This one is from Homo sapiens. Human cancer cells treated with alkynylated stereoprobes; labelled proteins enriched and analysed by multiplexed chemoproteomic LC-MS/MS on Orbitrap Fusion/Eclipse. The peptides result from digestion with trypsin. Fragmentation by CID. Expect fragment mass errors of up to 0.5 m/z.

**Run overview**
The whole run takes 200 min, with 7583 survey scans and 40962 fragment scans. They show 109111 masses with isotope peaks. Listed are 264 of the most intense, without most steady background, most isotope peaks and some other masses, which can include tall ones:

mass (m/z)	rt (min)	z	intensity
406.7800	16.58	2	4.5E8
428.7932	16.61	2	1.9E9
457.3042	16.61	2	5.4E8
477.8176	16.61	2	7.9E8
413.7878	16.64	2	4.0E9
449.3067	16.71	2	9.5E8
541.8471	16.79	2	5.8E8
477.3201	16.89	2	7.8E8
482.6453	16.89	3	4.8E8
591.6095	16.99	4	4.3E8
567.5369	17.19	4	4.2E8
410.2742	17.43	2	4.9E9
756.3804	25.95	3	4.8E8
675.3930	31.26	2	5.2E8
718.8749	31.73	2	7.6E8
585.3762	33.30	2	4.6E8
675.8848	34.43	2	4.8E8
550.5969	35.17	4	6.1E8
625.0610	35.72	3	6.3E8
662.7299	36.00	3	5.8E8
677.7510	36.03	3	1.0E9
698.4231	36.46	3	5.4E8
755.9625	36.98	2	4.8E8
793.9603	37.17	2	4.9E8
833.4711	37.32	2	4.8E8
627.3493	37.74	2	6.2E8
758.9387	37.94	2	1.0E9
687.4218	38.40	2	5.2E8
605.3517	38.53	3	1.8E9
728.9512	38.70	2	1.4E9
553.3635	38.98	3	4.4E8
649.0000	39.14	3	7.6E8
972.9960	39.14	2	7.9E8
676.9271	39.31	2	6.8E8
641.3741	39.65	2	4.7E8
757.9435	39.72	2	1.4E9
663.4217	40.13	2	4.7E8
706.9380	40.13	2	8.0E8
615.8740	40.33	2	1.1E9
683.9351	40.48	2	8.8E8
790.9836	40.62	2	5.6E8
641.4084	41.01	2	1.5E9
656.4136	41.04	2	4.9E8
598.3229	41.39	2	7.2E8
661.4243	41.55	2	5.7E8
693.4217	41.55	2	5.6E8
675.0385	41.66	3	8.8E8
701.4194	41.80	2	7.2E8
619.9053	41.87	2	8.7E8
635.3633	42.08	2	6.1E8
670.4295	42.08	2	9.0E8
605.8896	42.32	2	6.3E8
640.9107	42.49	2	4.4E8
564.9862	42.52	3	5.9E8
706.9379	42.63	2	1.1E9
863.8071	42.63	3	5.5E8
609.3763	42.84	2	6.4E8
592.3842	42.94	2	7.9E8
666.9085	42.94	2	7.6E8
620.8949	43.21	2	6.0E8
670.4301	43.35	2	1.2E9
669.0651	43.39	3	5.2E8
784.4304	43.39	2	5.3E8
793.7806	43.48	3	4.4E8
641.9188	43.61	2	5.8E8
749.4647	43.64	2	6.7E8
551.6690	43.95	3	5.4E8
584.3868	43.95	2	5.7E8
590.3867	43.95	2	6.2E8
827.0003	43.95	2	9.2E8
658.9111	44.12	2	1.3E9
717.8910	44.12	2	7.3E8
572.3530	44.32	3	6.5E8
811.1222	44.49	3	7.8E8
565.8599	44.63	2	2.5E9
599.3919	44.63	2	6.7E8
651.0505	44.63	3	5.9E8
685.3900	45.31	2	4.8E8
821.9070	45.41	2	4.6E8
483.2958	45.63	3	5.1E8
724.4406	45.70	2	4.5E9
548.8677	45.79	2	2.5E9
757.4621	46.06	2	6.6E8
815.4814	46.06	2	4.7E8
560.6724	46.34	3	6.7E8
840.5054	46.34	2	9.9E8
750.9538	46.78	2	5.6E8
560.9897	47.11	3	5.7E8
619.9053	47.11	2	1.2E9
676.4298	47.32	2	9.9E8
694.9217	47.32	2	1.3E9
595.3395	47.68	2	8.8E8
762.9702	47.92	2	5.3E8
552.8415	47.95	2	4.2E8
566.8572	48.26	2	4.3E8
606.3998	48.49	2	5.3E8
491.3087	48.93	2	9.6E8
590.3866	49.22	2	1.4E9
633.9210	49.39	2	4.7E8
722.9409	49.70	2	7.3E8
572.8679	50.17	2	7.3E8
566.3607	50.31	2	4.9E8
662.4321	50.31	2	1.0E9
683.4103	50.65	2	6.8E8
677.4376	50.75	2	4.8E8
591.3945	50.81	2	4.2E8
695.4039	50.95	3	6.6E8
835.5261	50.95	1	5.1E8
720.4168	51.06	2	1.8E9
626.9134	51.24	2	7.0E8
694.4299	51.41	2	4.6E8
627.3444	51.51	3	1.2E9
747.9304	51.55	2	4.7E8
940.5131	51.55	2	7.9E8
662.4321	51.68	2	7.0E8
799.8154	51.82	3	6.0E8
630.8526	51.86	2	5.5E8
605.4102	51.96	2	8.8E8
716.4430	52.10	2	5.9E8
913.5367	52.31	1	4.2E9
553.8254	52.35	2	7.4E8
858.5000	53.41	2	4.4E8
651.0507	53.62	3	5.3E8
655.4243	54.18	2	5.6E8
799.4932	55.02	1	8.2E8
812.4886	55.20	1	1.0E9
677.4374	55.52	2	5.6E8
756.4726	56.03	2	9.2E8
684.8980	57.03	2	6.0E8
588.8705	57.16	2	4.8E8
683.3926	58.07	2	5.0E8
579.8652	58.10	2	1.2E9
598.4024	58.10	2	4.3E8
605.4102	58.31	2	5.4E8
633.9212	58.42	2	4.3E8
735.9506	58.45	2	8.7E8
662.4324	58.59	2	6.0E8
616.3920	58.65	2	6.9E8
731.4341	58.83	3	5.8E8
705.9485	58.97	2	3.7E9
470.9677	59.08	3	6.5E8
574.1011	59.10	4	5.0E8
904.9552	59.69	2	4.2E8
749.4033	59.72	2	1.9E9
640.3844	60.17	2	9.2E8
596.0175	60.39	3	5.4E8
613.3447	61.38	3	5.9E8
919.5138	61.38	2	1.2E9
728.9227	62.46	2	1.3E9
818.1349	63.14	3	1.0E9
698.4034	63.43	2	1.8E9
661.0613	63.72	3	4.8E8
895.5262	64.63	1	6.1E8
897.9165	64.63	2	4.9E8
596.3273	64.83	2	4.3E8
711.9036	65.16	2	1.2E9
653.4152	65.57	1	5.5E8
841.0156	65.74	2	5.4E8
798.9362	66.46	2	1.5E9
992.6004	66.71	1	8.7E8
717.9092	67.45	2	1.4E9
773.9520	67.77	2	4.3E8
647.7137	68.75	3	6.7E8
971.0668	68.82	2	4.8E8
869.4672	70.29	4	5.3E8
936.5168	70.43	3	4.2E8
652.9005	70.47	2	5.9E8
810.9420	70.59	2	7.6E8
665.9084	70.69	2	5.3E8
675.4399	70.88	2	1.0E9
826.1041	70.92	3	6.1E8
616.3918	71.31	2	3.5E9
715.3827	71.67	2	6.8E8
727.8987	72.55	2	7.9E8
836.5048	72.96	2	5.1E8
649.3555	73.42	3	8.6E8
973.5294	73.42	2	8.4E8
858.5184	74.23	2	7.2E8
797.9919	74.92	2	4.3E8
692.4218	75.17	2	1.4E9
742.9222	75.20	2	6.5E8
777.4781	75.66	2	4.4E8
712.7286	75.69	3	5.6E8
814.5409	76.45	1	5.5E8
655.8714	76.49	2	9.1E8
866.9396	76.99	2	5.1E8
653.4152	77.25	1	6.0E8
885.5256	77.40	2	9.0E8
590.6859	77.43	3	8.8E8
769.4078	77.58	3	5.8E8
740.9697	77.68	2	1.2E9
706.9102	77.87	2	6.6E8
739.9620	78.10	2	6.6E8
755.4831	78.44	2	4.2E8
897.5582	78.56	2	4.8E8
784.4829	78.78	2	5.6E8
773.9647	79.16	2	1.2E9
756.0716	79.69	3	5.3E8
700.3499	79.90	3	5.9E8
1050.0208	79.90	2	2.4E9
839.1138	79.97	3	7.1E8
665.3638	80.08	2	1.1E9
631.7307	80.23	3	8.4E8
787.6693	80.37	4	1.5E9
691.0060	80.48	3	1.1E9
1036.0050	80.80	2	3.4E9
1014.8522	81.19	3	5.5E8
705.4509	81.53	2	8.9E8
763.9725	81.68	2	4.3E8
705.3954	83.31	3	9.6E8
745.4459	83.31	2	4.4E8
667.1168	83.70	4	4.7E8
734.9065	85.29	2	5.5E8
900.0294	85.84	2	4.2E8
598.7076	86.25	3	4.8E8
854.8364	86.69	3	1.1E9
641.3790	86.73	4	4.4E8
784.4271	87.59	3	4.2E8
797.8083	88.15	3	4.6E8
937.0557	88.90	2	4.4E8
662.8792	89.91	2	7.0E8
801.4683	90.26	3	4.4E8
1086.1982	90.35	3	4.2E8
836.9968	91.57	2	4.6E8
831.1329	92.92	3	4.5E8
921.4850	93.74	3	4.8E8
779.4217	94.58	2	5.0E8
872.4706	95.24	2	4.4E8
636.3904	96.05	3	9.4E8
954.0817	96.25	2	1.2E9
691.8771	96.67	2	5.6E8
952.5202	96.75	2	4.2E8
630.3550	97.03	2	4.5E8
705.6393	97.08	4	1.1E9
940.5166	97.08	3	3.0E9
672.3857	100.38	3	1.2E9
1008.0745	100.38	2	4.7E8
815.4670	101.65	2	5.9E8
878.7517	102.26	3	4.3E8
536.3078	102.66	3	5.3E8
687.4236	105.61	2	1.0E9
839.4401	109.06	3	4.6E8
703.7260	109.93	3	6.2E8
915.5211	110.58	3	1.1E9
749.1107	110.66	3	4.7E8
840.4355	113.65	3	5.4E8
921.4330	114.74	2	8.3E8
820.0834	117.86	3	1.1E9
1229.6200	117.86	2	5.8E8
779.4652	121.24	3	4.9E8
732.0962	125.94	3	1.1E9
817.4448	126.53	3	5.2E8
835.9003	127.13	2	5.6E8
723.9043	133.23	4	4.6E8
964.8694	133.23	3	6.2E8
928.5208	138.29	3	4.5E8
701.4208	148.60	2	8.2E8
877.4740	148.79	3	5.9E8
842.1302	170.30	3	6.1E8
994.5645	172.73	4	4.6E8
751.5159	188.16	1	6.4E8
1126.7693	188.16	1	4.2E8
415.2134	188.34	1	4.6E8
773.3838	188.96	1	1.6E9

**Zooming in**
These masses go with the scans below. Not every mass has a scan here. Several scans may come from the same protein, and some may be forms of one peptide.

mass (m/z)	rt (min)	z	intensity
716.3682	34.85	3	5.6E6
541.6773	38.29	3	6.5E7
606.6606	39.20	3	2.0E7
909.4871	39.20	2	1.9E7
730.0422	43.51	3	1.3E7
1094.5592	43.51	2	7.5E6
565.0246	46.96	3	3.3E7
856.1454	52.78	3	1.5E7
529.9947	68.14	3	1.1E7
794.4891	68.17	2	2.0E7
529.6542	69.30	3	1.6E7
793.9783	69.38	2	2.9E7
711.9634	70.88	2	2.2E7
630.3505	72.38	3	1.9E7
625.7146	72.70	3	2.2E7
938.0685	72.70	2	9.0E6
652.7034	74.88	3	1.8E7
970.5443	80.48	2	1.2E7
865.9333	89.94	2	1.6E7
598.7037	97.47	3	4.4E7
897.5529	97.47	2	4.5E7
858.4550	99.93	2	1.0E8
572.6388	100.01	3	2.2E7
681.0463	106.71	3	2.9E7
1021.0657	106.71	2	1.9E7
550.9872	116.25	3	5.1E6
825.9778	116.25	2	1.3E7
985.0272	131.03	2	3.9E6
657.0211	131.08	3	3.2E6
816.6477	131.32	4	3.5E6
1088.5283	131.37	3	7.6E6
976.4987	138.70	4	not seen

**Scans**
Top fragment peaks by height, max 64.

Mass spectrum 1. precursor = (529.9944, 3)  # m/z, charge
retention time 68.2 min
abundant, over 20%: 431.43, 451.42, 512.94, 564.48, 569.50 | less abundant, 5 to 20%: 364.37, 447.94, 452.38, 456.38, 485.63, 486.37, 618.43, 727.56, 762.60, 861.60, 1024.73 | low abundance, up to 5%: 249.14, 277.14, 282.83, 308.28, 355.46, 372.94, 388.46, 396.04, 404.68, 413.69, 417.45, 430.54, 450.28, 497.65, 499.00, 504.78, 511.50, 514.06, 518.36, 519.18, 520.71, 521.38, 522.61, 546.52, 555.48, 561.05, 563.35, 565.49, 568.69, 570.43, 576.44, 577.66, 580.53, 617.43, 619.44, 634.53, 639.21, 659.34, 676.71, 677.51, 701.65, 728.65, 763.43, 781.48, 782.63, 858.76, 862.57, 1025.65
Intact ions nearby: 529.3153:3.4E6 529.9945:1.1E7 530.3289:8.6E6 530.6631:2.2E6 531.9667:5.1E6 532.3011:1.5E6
Fragment assignments: y1 (451.42), y2 (564.48), y2(2+) (282.83), y3 (727.56), y3(2+) (364.37), b4 (762.60), b5 (861.60), b5(2+) (431.43), b6(2+) (512.94), b7(2+) (569.50), b4-H2O(2+) (372.94), a2 (518.36), y1 isotope (452.38), y2 isotope (565.49), y3 isotope (728.65), b4 isotope (763.43), b5 isotope (862.57)
Best match: [+304.2071]-QLSEVYIK[+304.2071]
ID confidence: confident
Could also be: none in contention

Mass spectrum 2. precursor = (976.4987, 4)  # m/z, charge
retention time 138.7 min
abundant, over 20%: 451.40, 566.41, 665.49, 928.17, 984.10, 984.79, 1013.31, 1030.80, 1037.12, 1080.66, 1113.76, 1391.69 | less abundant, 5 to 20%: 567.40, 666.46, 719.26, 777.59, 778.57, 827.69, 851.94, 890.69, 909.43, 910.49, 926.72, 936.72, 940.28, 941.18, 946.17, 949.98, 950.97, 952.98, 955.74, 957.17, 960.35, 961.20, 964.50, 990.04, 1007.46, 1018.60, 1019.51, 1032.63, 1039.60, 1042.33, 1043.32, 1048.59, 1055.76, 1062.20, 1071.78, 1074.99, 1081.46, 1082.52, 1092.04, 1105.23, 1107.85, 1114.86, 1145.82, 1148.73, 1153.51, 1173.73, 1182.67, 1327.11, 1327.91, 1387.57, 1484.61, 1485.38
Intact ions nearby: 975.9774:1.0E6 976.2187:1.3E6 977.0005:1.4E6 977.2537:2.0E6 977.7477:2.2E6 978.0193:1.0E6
Fragment assignments: y1 (451.40), y2 (566.41), y3 (665.49), y4 (778.57), y6 (936.72), y14(2+) (910.49), b5 (890.69), b23(2+) (1484.61), b8-H2O (1113.76), y2 isotope (567.40), y3 isotope (666.46), b8-H2O isotope (1114.86)
Best match: [+304.2071]-QIC[+57.0215]PSLAGFQFTQWDSETHNESVSALVDK[+304.2071]
ID confidence: fairly confident
Could also be: none in contention

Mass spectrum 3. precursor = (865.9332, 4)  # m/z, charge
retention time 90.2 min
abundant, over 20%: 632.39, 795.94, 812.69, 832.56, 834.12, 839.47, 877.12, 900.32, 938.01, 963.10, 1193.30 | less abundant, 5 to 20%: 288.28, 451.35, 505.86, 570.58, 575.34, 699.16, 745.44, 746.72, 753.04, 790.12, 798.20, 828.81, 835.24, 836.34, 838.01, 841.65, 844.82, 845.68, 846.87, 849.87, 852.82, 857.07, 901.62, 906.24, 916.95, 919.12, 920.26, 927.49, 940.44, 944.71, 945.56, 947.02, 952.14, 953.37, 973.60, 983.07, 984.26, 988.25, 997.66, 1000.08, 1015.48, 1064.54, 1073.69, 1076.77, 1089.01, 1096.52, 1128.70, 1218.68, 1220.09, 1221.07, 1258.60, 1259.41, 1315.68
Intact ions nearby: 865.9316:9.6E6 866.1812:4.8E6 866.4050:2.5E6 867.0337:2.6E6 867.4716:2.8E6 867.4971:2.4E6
Fragment assignments: y2 (288.28), y5 (575.34), y6 (632.39), y7 (745.44), y8 (832.56), y9 (945.56), b3(2+) (505.86), b4(2+) (570.58), b6(2+) (699.16), b8(2+) (812.69), b10(2+) (920.26), b11(2+) (1000.08), b13(2+) (1128.70), b14(2+) (1193.30), b15(2+) (1258.60), y9-H2O (927.49), b5-H2O (1218.68)
Best match: [+304.2071]-SWK[+304.2071]EPC[+57.0215]QVQSC[+57.0215]QEEMISLGDGDIR
ID confidence: confident
Could also be: none in contention

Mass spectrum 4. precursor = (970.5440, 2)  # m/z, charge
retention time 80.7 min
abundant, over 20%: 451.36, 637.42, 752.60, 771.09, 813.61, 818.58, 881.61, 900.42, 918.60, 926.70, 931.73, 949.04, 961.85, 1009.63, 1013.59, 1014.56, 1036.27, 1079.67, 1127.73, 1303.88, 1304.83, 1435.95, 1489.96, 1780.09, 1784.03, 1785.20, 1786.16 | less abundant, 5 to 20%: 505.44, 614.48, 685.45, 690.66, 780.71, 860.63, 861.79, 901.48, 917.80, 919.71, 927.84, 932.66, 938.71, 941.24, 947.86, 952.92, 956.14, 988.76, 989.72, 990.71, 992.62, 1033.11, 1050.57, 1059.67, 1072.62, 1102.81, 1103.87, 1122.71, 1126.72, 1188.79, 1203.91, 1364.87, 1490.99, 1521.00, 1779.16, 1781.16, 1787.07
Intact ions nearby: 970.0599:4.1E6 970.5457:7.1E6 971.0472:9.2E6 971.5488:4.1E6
Fragment assignments: y1 (451.36), y2 (637.42), y3 (752.60), y4 (881.61), y5 (1009.63), y6 (1122.71), y8 (1364.87), y9 (1435.95), b2 (505.44), b4 (690.66), b5 (818.58), b6 (931.73), b7 (1059.67), b8 (1188.79), b9 (1303.88), b10 (1489.96), y5-NH3 (992.62), parent-H2O(2+) (961.85), b6 isotope (932.66), b9 isotope (1304.83), b10 isotope (1490.99)
Best match: [+304.2071]-SIANQIQEDWK[+304.2071]
ID confidence: confident
Could also be: none in contention

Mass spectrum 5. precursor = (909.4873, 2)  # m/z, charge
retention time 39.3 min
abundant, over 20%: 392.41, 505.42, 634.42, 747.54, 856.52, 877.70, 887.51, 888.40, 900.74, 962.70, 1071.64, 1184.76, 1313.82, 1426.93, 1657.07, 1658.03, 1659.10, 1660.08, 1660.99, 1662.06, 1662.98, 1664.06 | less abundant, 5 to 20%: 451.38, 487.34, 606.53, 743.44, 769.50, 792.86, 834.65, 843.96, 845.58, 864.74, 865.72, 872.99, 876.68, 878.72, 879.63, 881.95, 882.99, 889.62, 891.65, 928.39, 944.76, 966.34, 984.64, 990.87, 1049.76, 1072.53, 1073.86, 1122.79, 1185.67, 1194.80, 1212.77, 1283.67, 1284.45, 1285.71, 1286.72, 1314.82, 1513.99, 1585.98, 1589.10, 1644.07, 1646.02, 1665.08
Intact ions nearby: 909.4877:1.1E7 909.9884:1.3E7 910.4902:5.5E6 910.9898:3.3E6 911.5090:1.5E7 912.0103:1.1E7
Fragment assignments: y6 (769.50), y7 (856.52), y8 (984.64), y9 (1071.64), y10 (1184.76), y11 (1313.82), y12 (1426.93), b1 (392.41), b3 (634.42), b4 (747.54), b5 (834.65), b6 (962.70), b7 (1049.76), b8 (1212.77), b12 (1644.07), b6-H2O (944.76), b8-H2O (1194.80), y4-H2O or b2-H2O (487.34), y4 or b2 (505.42), a3 or y5 (606.53), parent-H2O(2+) (900.74), y9 isotope (1072.53), y10 isotope (1185.67), y11 isotope (1314.82)
Best match: [+304.2071]-SLEISQSYTTTQR
ID confidence: confident
Could also be: none in contention

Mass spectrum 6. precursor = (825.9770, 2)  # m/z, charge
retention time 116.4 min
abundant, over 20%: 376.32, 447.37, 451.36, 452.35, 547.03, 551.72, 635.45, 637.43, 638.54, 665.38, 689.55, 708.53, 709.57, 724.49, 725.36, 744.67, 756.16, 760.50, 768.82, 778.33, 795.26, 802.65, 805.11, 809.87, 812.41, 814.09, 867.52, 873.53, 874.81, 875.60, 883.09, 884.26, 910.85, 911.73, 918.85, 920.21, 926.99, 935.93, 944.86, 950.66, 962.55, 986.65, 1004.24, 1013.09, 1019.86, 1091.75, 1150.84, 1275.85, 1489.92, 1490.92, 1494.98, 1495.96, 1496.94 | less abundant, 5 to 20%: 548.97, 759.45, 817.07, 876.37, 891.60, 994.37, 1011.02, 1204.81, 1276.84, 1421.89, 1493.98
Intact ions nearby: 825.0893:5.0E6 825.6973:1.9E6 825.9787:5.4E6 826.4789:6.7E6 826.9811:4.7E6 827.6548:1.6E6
Fragment assignments: y5 (665.38), y6 (778.33), y7 (891.60), y8 (962.55), y9 (1091.75), y10 (1204.81), y11 (1275.85), b1 (376.32), b2 (447.37), b4 (689.55), b5 (760.50), b6 (873.53), b7 (986.65), parent-H2O(2+) (817.07), y11 isotope (1276.84)
Best match: [+304.2071]-AALEALLPYTER
ID confidence: confident
Could also be: none in contention

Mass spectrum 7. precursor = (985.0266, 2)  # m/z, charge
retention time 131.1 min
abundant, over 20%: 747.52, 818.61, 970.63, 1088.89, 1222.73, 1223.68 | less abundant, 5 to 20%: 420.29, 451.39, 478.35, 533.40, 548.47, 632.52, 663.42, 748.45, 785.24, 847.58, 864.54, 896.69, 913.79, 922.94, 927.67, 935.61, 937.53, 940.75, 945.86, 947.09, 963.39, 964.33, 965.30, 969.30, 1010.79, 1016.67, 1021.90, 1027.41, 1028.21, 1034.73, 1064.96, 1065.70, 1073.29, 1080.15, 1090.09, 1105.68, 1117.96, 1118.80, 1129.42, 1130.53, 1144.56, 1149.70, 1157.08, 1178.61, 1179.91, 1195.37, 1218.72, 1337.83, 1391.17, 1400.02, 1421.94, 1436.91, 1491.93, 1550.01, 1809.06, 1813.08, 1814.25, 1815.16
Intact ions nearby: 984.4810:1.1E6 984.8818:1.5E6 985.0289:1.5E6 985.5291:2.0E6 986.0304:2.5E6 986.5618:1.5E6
Fragment assignments: y4 (478.35), y8 (864.54), y10 (1034.73), y12 (1222.73), y13 (1337.83), y14 (1436.91), y15 (1550.01), b1 (420.29), b2 (533.40), b3 (632.52), b4 (747.52), b6 (935.61), b8 (1105.68), b12 (1491.93), y8-NH3 (847.58), y10-H2O (1016.67), b4 isotope (748.45), y12 isotope (1223.68)
Best match: [+304.2071]-DIVDGMGITGVEGVFR
ID confidence: fairly confident
Could also be: none in contention

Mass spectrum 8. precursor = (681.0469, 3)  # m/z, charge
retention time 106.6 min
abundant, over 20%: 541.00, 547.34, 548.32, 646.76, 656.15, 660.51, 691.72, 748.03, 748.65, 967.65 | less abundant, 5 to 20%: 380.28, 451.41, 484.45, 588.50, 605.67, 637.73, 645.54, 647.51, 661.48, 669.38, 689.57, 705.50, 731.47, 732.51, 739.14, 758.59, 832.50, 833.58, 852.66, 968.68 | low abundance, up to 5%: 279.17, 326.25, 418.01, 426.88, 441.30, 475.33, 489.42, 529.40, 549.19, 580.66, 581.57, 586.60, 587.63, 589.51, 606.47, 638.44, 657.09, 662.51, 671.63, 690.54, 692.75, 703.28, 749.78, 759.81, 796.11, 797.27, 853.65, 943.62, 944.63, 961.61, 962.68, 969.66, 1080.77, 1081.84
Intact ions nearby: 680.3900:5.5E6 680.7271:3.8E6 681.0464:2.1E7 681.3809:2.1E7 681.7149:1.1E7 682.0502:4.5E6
Fragment assignments: y5 (547.34), y6 (660.51), y7 (731.47), y8 (832.50), y9 (961.61), b2 (489.42), b3 (588.50), b4 (689.57), b5 (852.66), b6 (967.65), b6(2+) (484.45), b7 (1080.77), b7(2+) (541.00), b8(2+) (605.67), b9(2+) (656.15), b10(2+) (691.72), b11(2+) (748.03), b11-H2O(2+) (739.14), y5 isotope (548.32), b3 isotope (589.51), y6 isotope (661.48), b4 isotope (690.54), y7 isotope (732.51), b5 isotope (853.65), b6 isotope (968.68), b7 isotope (1081.84)
Best match: [+304.2071]-ALVTYDLETAIPSSTR
ID confidence: confident
Could also be: none in contention

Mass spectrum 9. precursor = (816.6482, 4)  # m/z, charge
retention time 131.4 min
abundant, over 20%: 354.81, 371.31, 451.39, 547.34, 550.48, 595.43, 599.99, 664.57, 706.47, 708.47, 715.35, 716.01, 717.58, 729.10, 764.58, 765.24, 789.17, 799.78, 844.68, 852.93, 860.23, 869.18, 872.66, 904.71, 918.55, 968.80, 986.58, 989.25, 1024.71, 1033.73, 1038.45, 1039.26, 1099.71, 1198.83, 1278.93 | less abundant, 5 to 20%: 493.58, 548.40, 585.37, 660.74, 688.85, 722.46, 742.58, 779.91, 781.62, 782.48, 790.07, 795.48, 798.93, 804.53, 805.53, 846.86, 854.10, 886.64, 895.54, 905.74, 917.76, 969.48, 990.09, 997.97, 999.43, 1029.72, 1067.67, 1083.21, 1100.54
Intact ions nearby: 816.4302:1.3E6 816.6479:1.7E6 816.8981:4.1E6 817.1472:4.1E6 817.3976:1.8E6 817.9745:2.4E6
Fragment assignments: y1 (451.39), y3 (708.47), y3(2+) (354.81), y4 (795.48), y8(2+) (585.37), y11(2+) (789.17), y12(2+) (869.18), y13(2+) (904.71), y15(2+) (1033.73), y16(2+) (1083.21), b4 (782.48), b6 (986.58), b7 (1099.71), b8 (1198.83), b11(2+) (764.58), b12(2+) (844.68), b20(2+) (1278.93), b15-H2O(2+) (1039.26), b7 isotope (1100.54)
Best match: [+304.2071]-YAQDFGLVEEAC[+57.0215]FPYTGTDSPC[+57.0215]K[+304.2071]
ID confidence: confident
Could also be: none in contention

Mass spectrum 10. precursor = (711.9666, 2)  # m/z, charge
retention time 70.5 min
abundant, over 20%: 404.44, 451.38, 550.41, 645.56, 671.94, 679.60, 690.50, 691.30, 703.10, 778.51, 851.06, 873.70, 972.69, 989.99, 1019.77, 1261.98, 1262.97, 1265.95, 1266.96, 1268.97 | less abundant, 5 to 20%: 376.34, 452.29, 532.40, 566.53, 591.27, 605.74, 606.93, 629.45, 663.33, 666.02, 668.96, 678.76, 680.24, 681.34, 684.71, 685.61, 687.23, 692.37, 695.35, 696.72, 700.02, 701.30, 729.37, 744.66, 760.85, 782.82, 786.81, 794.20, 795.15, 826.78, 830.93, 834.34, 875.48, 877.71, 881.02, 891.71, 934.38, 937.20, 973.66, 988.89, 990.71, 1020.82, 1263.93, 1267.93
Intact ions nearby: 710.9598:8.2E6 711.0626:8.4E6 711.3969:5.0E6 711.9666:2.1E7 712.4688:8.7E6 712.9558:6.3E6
Fragment assignments: y1 (451.38), y2 (550.41), y3 (679.60), y4 (778.51), y5 (891.71), y7 (1019.77), b1 (404.44), b3 (532.40), b4 (645.56), b5 (744.66), b6 (873.70), b7 (972.69), a1 (376.34), parent-H2O(2+) (703.10), y1 isotope (452.29), b7 isotope (973.66), y7 isotope (1020.82)
Best match: [+304.2071]-VGAIVEVK[+304.2071]
ID confidence: confident
Could also be: none in contention

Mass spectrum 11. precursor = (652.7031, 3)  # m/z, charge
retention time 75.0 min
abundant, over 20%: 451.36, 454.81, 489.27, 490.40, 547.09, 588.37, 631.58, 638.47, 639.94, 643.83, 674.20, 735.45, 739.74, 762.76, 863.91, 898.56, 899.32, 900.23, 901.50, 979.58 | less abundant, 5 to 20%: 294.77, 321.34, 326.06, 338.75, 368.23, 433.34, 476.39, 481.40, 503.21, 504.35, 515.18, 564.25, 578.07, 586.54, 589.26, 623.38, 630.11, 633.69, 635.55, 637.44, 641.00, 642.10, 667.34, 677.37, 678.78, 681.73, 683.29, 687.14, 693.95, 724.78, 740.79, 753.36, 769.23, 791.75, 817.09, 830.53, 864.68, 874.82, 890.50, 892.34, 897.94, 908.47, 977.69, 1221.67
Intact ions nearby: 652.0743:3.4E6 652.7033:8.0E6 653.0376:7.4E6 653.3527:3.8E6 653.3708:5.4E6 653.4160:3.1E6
Fragment assignments: y1 (451.36), y2 (588.37), y2(2+) (294.77), y3 (735.45), y3(2+) (368.23), y5 (977.69), y5(2+) (489.27), y10(2+) (762.76), b1 (433.34), b2 (504.35), b5 (908.47), b5(2+) (454.81), b6 (979.58), b6(2+) (490.40), b7(2+) (547.09), b8 (1221.67), b5-H2O (890.50), a2 (476.39), a3 (623.38), b10(2+) or y10-H2O(2+) (753.36), y2 isotope (589.26)
Best match: [+304.2071]-QAFEQALEFHK[+304.2071]
ID confidence: confident
Could also be: none in contention

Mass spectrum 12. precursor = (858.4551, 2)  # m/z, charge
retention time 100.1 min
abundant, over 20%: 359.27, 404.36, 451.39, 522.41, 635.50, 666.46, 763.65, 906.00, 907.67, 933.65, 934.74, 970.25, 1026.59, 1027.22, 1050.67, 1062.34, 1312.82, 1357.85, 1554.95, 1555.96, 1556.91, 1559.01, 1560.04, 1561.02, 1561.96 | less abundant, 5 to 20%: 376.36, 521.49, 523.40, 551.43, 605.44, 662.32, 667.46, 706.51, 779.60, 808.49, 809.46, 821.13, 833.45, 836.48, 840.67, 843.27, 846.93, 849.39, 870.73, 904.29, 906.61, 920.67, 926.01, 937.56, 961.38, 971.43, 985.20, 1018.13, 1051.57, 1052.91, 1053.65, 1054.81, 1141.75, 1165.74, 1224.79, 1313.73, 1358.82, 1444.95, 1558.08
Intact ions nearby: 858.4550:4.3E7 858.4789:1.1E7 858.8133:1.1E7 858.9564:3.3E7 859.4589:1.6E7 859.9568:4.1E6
Fragment assignments: y3 (359.27), y6 (662.32), y7 (809.46), y8 (937.56), y9 (1050.67), y10 (1165.74), y11 (1312.82), b1 (404.36), b2 (551.43), b3 (666.46), b4 (779.60), b5 (907.67), b6 (1054.81), b7 (1141.75), b9 (1357.85), b10 (1444.95), b8-H2O (1224.79), a1 (376.36), parent-H2O(2+) (849.39), b3 isotope (667.46), y9 isotope (1051.57), y11 isotope (1313.73), b9 isotope (1358.82)
Best match: [+304.2071]-VFDLQFSTDSPR
ID confidence: confident
Could also be: none in contention

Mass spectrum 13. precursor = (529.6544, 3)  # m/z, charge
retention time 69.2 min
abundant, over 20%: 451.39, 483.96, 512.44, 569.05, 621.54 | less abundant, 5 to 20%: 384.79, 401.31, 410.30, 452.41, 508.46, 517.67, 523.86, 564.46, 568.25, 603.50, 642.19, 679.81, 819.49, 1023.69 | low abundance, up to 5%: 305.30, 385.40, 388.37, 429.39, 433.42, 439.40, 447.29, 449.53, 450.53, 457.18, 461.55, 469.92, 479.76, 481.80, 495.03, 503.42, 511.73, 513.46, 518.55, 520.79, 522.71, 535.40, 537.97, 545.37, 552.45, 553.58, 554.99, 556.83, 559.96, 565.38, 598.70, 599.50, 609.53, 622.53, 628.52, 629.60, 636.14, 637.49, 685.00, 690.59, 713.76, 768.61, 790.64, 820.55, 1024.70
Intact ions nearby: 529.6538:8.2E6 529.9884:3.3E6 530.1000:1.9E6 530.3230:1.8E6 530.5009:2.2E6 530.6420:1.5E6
Fragment assignments: y1 (451.39), y2 (564.46), y3 (621.54), y4 (768.61), y4(2+) (384.79), y5(2+) (449.53), b3 (603.50), b4 (690.59), b5 (819.49), b5(2+) (410.30), b6(2+) (483.96), b7 (1023.69), b7(2+) (512.44), b8(2+) (569.05), y1 isotope (452.41), y2 isotope (565.38), y3 isotope (622.53), b5 isotope (820.55), b7 isotope (1024.70)
Best match: [+304.2071]-QVASEFGLK[+304.2071]
ID confidence: confident
Could also be: none in contention

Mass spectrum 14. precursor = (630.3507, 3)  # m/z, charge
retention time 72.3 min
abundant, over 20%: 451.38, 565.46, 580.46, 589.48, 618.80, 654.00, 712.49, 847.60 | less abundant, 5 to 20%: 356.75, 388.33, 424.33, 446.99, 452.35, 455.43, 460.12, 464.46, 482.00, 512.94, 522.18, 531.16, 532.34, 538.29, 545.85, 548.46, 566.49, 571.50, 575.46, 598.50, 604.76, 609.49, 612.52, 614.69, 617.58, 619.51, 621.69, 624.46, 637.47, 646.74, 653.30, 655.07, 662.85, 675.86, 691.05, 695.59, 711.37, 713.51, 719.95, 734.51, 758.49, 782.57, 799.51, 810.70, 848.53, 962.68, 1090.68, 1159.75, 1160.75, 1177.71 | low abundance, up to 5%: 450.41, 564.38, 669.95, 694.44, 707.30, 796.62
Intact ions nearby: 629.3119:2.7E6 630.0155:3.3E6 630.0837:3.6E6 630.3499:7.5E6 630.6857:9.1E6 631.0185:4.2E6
Fragment assignments: y1 (451.38), y2 (565.46), y3 (712.49), y4 (799.51), y5(2+) (464.46), y6(2+) (522.18), b2 (532.34), b3 (619.51), b4 (734.51), b5 (847.60), b5(2+) (424.33), b6 (962.68), b6(2+) (482.00), b7 (1090.68), b7(2+) (545.85), b8 (1177.71), b8(2+) (589.48), b9(2+) (662.85), b10(2+) (719.95), y2-NH3 (548.46), y3-H2O (694.44), y3-NH3 (695.59), y4-NH3 (782.57), y5-H2O(2+) (455.43), y6-H2O(2+) (512.94), b8-H2O(2+) (580.46), b9-H2O(2+) (654.00), parent-H2O(3+) (624.46), y1 isotope (452.35), y2 isotope (566.49), y3 isotope (713.51), b5 isotope (848.53)
Best match: [+304.2071]-NLSDIDQSFNK[+304.2071]
ID confidence: confident
Could also be: none in contention

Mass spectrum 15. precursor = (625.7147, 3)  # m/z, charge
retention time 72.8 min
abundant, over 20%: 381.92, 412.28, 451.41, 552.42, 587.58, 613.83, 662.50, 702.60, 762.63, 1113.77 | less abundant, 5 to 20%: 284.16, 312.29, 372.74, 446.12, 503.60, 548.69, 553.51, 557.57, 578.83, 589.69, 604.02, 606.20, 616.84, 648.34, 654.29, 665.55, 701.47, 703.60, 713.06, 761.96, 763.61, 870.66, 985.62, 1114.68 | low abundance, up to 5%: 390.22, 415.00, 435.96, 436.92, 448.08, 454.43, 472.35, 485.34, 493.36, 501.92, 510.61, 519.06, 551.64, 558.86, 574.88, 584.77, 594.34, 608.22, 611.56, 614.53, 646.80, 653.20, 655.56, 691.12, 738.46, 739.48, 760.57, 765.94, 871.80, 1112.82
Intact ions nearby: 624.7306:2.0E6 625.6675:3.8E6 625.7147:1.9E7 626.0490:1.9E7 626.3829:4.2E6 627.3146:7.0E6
Fragment assignments: y1 (451.41), y2 (552.42), y3 (665.55), y4 (762.63), y4(2+) (381.92), y5(2+) (446.12), y6(2+) (503.60), y8(2+) (587.58), b4 (702.60), b6 (870.66), b6(2+) (435.96), b7 (985.62), b7(2+) (493.36), b8 (1113.77), b8(2+) (557.57), b9(2+) (606.20), b10(2+) (662.50), b11(2+) (713.06), b8-H2O(2+) (548.69), y2 isotope (553.51), b4 isotope (703.60), y4 isotope (763.61), b6 isotope (871.80), b8 isotope (1114.68)
Best match: [+304.2071]-GINIPADQPITK[+304.2071]
ID confidence: confident
Could also be: none in contention

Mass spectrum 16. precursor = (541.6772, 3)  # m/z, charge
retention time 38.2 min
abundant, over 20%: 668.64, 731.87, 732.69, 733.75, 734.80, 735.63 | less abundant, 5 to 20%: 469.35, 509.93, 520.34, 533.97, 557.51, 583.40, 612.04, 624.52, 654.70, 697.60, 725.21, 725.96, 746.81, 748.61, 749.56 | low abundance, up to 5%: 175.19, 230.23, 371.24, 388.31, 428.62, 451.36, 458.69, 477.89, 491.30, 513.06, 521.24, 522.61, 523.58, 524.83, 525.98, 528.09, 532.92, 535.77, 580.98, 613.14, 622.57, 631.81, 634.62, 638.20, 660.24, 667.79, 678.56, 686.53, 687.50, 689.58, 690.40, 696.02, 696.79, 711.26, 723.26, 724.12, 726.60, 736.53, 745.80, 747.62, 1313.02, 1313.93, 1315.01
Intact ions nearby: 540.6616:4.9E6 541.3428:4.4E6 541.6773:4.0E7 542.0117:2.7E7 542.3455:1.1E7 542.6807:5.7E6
Fragment assignments: y1 (175.19), y5 (557.51), y6 (686.53), y8(2+) (624.52), b3(2+) (469.35), b4(2+) (533.97), b5(2+) (583.40), b6(2+) (612.04), b7(2+) (668.64), b8(2+) (725.21), parent-H2O(3+) (535.77)
Best match: [+304.2071]-AK[+304.2071]EEVGLLR
ID confidence: confident
Could also be: none in contention

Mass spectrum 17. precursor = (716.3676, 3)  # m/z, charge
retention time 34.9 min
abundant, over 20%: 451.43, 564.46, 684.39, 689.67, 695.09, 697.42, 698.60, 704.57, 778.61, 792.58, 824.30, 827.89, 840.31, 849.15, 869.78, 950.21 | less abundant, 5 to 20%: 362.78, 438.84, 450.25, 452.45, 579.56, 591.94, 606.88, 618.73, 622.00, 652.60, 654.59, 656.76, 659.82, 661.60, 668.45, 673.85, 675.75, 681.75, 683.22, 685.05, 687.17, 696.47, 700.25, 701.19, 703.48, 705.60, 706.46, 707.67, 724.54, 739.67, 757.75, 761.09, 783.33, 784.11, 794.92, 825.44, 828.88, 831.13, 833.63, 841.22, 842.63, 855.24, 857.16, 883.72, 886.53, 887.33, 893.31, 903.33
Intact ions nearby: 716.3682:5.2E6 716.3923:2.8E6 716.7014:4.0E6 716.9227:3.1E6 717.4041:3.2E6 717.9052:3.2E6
Fragment assignments: y1 (451.43), y2 (564.46), y3 (724.54), y7(2+) (606.88), y10(2+) (778.61), y11(2+) (842.63), y12(2+) (893.31), y13(2+) (950.21), b13(2+) (792.58), b14(2+) (849.15), y1 isotope (452.45)
Best match: FTNTQITEHYSTC[+57.0215]IK[+304.2071]
ID confidence: confident
Could also be: none in contention

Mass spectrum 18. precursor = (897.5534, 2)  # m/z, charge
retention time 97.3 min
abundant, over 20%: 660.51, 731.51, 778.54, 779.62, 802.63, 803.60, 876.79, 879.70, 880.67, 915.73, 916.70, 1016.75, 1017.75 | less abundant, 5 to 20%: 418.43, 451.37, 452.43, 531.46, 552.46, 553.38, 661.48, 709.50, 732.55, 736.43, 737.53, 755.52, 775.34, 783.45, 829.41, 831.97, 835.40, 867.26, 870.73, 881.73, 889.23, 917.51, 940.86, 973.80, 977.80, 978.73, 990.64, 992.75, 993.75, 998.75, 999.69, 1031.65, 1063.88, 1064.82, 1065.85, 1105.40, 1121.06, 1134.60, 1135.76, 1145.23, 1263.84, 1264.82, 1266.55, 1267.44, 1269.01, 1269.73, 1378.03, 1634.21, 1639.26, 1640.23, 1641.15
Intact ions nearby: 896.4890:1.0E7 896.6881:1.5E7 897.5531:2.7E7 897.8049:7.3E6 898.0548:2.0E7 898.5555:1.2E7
Fragment assignments: y1 (451.37), y2 (552.46), y4 (778.54), y5 (879.70), y6 (992.75), y7 (1063.88), y9 (1263.84), b1 (418.43), b2 (531.46), b3 (660.51), b4 (731.51), b5 (802.63), b6 (915.73), b7 (1016.75), b7-H2O (998.75), b4 isotope (732.55), y4 isotope (779.62)
Best match: [+304.2071]-LLEAAITPETK[+304.2071]
ID confidence: confident
Could also be: none in contention

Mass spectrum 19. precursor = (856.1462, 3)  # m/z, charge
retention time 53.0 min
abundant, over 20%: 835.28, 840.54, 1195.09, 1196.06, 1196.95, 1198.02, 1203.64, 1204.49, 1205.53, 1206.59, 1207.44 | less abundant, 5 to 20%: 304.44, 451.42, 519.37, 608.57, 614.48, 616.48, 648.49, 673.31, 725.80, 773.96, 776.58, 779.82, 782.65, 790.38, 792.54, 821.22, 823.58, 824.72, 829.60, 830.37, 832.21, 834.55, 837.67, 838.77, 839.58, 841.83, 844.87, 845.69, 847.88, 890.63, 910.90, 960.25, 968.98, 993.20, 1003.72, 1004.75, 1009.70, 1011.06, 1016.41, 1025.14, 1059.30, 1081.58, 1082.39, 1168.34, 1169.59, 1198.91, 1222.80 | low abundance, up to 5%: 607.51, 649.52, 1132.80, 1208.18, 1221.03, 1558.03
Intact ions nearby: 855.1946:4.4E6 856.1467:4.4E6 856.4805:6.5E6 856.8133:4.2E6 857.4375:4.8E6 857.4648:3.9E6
Fragment assignments: y1 (451.42), y2(2+) (304.44), y6 (1009.70), y8 (1222.80), y10(2+) (725.80), y11(2+) (782.65), y12(2+) (838.77), y14(2+) (960.25), y16(2+) (1081.58), b2 (519.37), b3 (648.49), b5 (890.63), b6 (1003.72), b8(2+) (616.48), b11 (1558.03), b3 isotope (649.52), b6 isotope (1004.75)
Best match: [+304.2071]-TIEQNINNLNVSEADRK[+304.2071]
ID confidence: confident
Could also be: none in contention

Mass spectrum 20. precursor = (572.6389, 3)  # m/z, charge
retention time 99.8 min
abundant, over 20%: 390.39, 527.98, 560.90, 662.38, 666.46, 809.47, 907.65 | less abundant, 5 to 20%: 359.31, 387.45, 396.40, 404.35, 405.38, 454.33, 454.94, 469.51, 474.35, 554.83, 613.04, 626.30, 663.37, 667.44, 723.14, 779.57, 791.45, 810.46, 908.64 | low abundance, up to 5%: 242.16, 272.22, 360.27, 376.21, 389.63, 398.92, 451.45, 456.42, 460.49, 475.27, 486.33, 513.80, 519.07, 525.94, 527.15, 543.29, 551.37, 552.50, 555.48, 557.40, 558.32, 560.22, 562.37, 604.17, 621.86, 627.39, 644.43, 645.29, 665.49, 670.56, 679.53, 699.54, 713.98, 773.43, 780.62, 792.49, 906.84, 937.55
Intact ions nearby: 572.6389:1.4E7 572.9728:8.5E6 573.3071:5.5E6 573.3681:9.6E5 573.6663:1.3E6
Same neutral mass as scan 12, at another charge and at about the same time. Recurring here: scan 12's b1, b3, b4, b5, y3, y6, y7 and y8.
Fragment assignments: y2 (272.22), y3 (359.31), y4 (474.35), y6 (662.38), y7 (809.47), y7(2+) (405.38), y8 (937.55), y8(2+) (469.51), y9(2+) (525.94), b1 (404.35), b3 (666.46), b4 (779.57), b4(2+) (390.39), b5 (907.65), b5(2+) (454.33), b6(2+) (527.98), b9(2+) (679.53), b10(2+) (723.14), y5-H2O (557.40), y6-H2O (644.43), y7-H2O (791.45), b7-H2O(2+) (562.37), b8-H2O(2+) (613.04), y3 isotope (360.27), y4 isotope (475.27), y5-H2O isotope (558.32), y6-H2O isotope (645.29), y6 isotope (663.37), b3 isotope (667.44), b4 isotope (780.62), y7-H2O isotope (792.49), y7 isotope (810.46), b5 isotope (908.64)
Best match: [+304.2071]-VFDLQFSTDSPR
ID confidence: confident
Could also be: none in contention

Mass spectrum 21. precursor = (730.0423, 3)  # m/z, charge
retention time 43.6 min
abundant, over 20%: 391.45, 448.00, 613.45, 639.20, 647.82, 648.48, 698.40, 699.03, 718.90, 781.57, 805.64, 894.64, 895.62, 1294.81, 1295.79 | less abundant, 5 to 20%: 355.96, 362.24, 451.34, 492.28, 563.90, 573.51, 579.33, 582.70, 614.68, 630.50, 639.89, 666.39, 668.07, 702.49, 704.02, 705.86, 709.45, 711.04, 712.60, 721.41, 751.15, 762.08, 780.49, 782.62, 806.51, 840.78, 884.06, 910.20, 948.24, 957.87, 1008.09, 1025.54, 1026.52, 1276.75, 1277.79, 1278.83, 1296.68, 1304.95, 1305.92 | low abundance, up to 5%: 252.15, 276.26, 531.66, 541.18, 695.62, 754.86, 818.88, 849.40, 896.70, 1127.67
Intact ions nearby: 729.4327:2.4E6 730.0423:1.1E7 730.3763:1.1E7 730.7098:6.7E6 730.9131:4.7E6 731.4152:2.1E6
Fragment assignments: y2 (276.26), y4 (492.28), y5 (579.33), y6 (666.39), y7 (780.49), y9 (1025.54), y10(2+) (563.90), b1 (362.24), b4 (613.45), b5(2+) (355.96), b6 (781.57), b7 (894.64), b10(2+) (582.70), b11 (1294.81), b13(2+) (762.08), b14(2+) (805.64), y13-H2O(2+) (695.62), b10-H2O(2+) (573.51), b11-H2O(2+) (639.20), b17-H2O(2+) (948.24), y8(2+) or b7(2+) (448.00), y12(2+) or b11(2+) (647.82), b6 isotope (782.62), b7 isotope (895.62), y9 isotope (1026.52), b11 isotope (1295.79)
Best match: [+304.2071]-GPPGPALPATMNNSSSETR
ID confidence: confident
Could also be: none in contention

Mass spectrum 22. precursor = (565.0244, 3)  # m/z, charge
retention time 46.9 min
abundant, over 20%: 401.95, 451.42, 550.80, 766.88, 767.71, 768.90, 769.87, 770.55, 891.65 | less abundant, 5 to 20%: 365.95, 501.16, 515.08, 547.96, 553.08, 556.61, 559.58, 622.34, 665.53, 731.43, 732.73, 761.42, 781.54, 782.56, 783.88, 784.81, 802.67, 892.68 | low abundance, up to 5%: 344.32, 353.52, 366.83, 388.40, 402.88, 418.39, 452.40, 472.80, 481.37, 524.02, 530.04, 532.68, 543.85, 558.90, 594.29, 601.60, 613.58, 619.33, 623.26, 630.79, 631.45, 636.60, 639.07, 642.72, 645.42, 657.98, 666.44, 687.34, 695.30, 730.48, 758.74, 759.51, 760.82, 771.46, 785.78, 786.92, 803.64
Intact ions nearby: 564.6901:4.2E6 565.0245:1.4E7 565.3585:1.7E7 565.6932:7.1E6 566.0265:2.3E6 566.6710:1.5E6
Fragment assignments: y1 (451.42), y3 (665.53), y5 (891.65), b1 (418.39), b4 (802.67), b4(2+) (401.95), b6(2+) (515.08), b8(2+) (622.34), b7-H2O(2+) (556.61), y1 isotope (452.40), y3 isotope (666.44), b4 isotope (803.64), y5 isotope (892.68)
Best match: [+304.2071]-LIRDPETIK[+304.2071]
ID confidence: leaning
Could also be: none in contention

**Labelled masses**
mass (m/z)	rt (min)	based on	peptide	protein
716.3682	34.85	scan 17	FTNTQITEHYSTC[+57.0215]IK[+304.2071]	NCAPH
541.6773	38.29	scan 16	[+304.2071]-AK[+304.2071]EEVGLLR	ATM
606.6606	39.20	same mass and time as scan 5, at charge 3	[+304.2071]-SLEISQSYTTTQR	ATM
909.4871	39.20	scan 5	[+304.2071]-SLEISQSYTTTQR	ATM
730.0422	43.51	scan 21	[+304.2071]-GPPGPALPATMNNSSSETR	NCAPH
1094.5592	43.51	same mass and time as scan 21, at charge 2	[+304.2071]-GPPGPALPATMNNSSSETR	NCAPH
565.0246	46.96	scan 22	[+304.2071]-LIRDPETIK[+304.2071] (uncertain)	ATM, if the peptide is right
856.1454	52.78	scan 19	[+304.2071]-TIEQNINNLNVSEADRK[+304.2071]	NCAPH
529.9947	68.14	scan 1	[+304.2071]-QLSEVYIK[+304.2071]	ATM
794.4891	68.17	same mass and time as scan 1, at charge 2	[+304.2071]-QLSEVYIK[+304.2071]	ATM
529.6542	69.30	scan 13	[+304.2071]-QVASEFGLK[+304.2071]	CTH
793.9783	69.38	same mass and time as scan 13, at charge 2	[+304.2071]-QVASEFGLK[+304.2071]	CTH
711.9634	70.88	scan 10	[+304.2071]-VGAIVEVK[+304.2071]	ARID4B
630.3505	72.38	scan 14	[+304.2071]-NLSDIDQSFNK[+304.2071]	ATM
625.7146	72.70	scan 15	[+304.2071]-GINIPADQPITK[+304.2071]	ATM
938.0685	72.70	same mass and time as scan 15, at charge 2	[+304.2071]-GINIPADQPITK[+304.2071]	ATM
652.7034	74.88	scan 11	[+304.2071]-QAFEQALEFHK[+304.2071]	ARID4B
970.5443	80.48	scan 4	[+304.2071]-SIANQIQEDWK[+304.2071]	ATM
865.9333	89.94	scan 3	[+304.2071]-SWK[+304.2071]EPC[+57.0215]QVQSC[+57.0215]QEEMISLGDGDIR	NCAPH
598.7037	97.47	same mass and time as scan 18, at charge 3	[+304.2071]-LLEAAITPETK[+304.2071]	CTH
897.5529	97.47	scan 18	[+304.2071]-LLEAAITPETK[+304.2071]	CTH
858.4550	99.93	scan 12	[+304.2071]-VFDLQFSTDSPR	NCAPH
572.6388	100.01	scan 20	[+304.2071]-VFDLQFSTDSPR	NCAPH
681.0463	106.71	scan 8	[+304.2071]-ALVTYDLETAIPSSTR	ATM
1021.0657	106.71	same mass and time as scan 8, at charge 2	[+304.2071]-ALVTYDLETAIPSSTR	ATM
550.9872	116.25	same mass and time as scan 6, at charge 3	[+304.2071]-AALEALLPYTER	TBL3
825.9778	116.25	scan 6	[+304.2071]-AALEALLPYTER	TBL3
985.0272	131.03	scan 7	[+304.2071]-DIVDGMGITGVEGVFR	ATM
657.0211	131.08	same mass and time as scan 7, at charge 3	[+304.2071]-DIVDGMGITGVEGVFR	ATM
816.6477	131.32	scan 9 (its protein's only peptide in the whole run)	[+304.2071]-YAQDFGLVEEAC[+57.0215]FPYTGTDSPC[+57.0215]K[+304.2071]	CTSC (rests on one peptide)
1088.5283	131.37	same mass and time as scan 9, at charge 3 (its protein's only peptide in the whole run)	[+304.2071]-YAQDFGLVEEAC[+57.0215]FPYTGTDSPC[+57.0215]K[+304.2071]	CTSC (rests on one peptide)
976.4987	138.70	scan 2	[+304.2071]-QIC[+57.0215]PSLAGFQFTQWDSETHNESVSALVDK[+304.2071]	NCAPH

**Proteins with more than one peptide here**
- Scans 1, 4, 5, 7, 8, 14, 15 and 16: 8 peptides of Serine-protein kinase ATM (ATM, Q13315). These scans cover residues 363-375, 1270-1280, 2045-2060, 2197-2204, 2420-2428, 2644-2655, 2913-2928 and 2994-3004 of its 3056 residues. Scan 22 may belong here too.
- Scans 2, 3, 12, 17, 19, 20 and 21: 6 peptides of Condensin complex subunit 2 (NCAPH, Q15003). These scans cover residues 2-20, 72-83, 102-116, 222-238, 314-342 and 392-415 of its 741 residues.
- Scans 10 and 11: 2 peptides of AT-rich interactive domain-containing protein 4B (ARID4B, Q4LE39). These scans cover residues 62-69 and 247-257 of its 1312 residues.
- Scans 13 and 18: 2 peptides of Cystathionine gamma-lyase (CTH, P32929). These scans cover residues 123-131 and 142-152 of its 405 residues.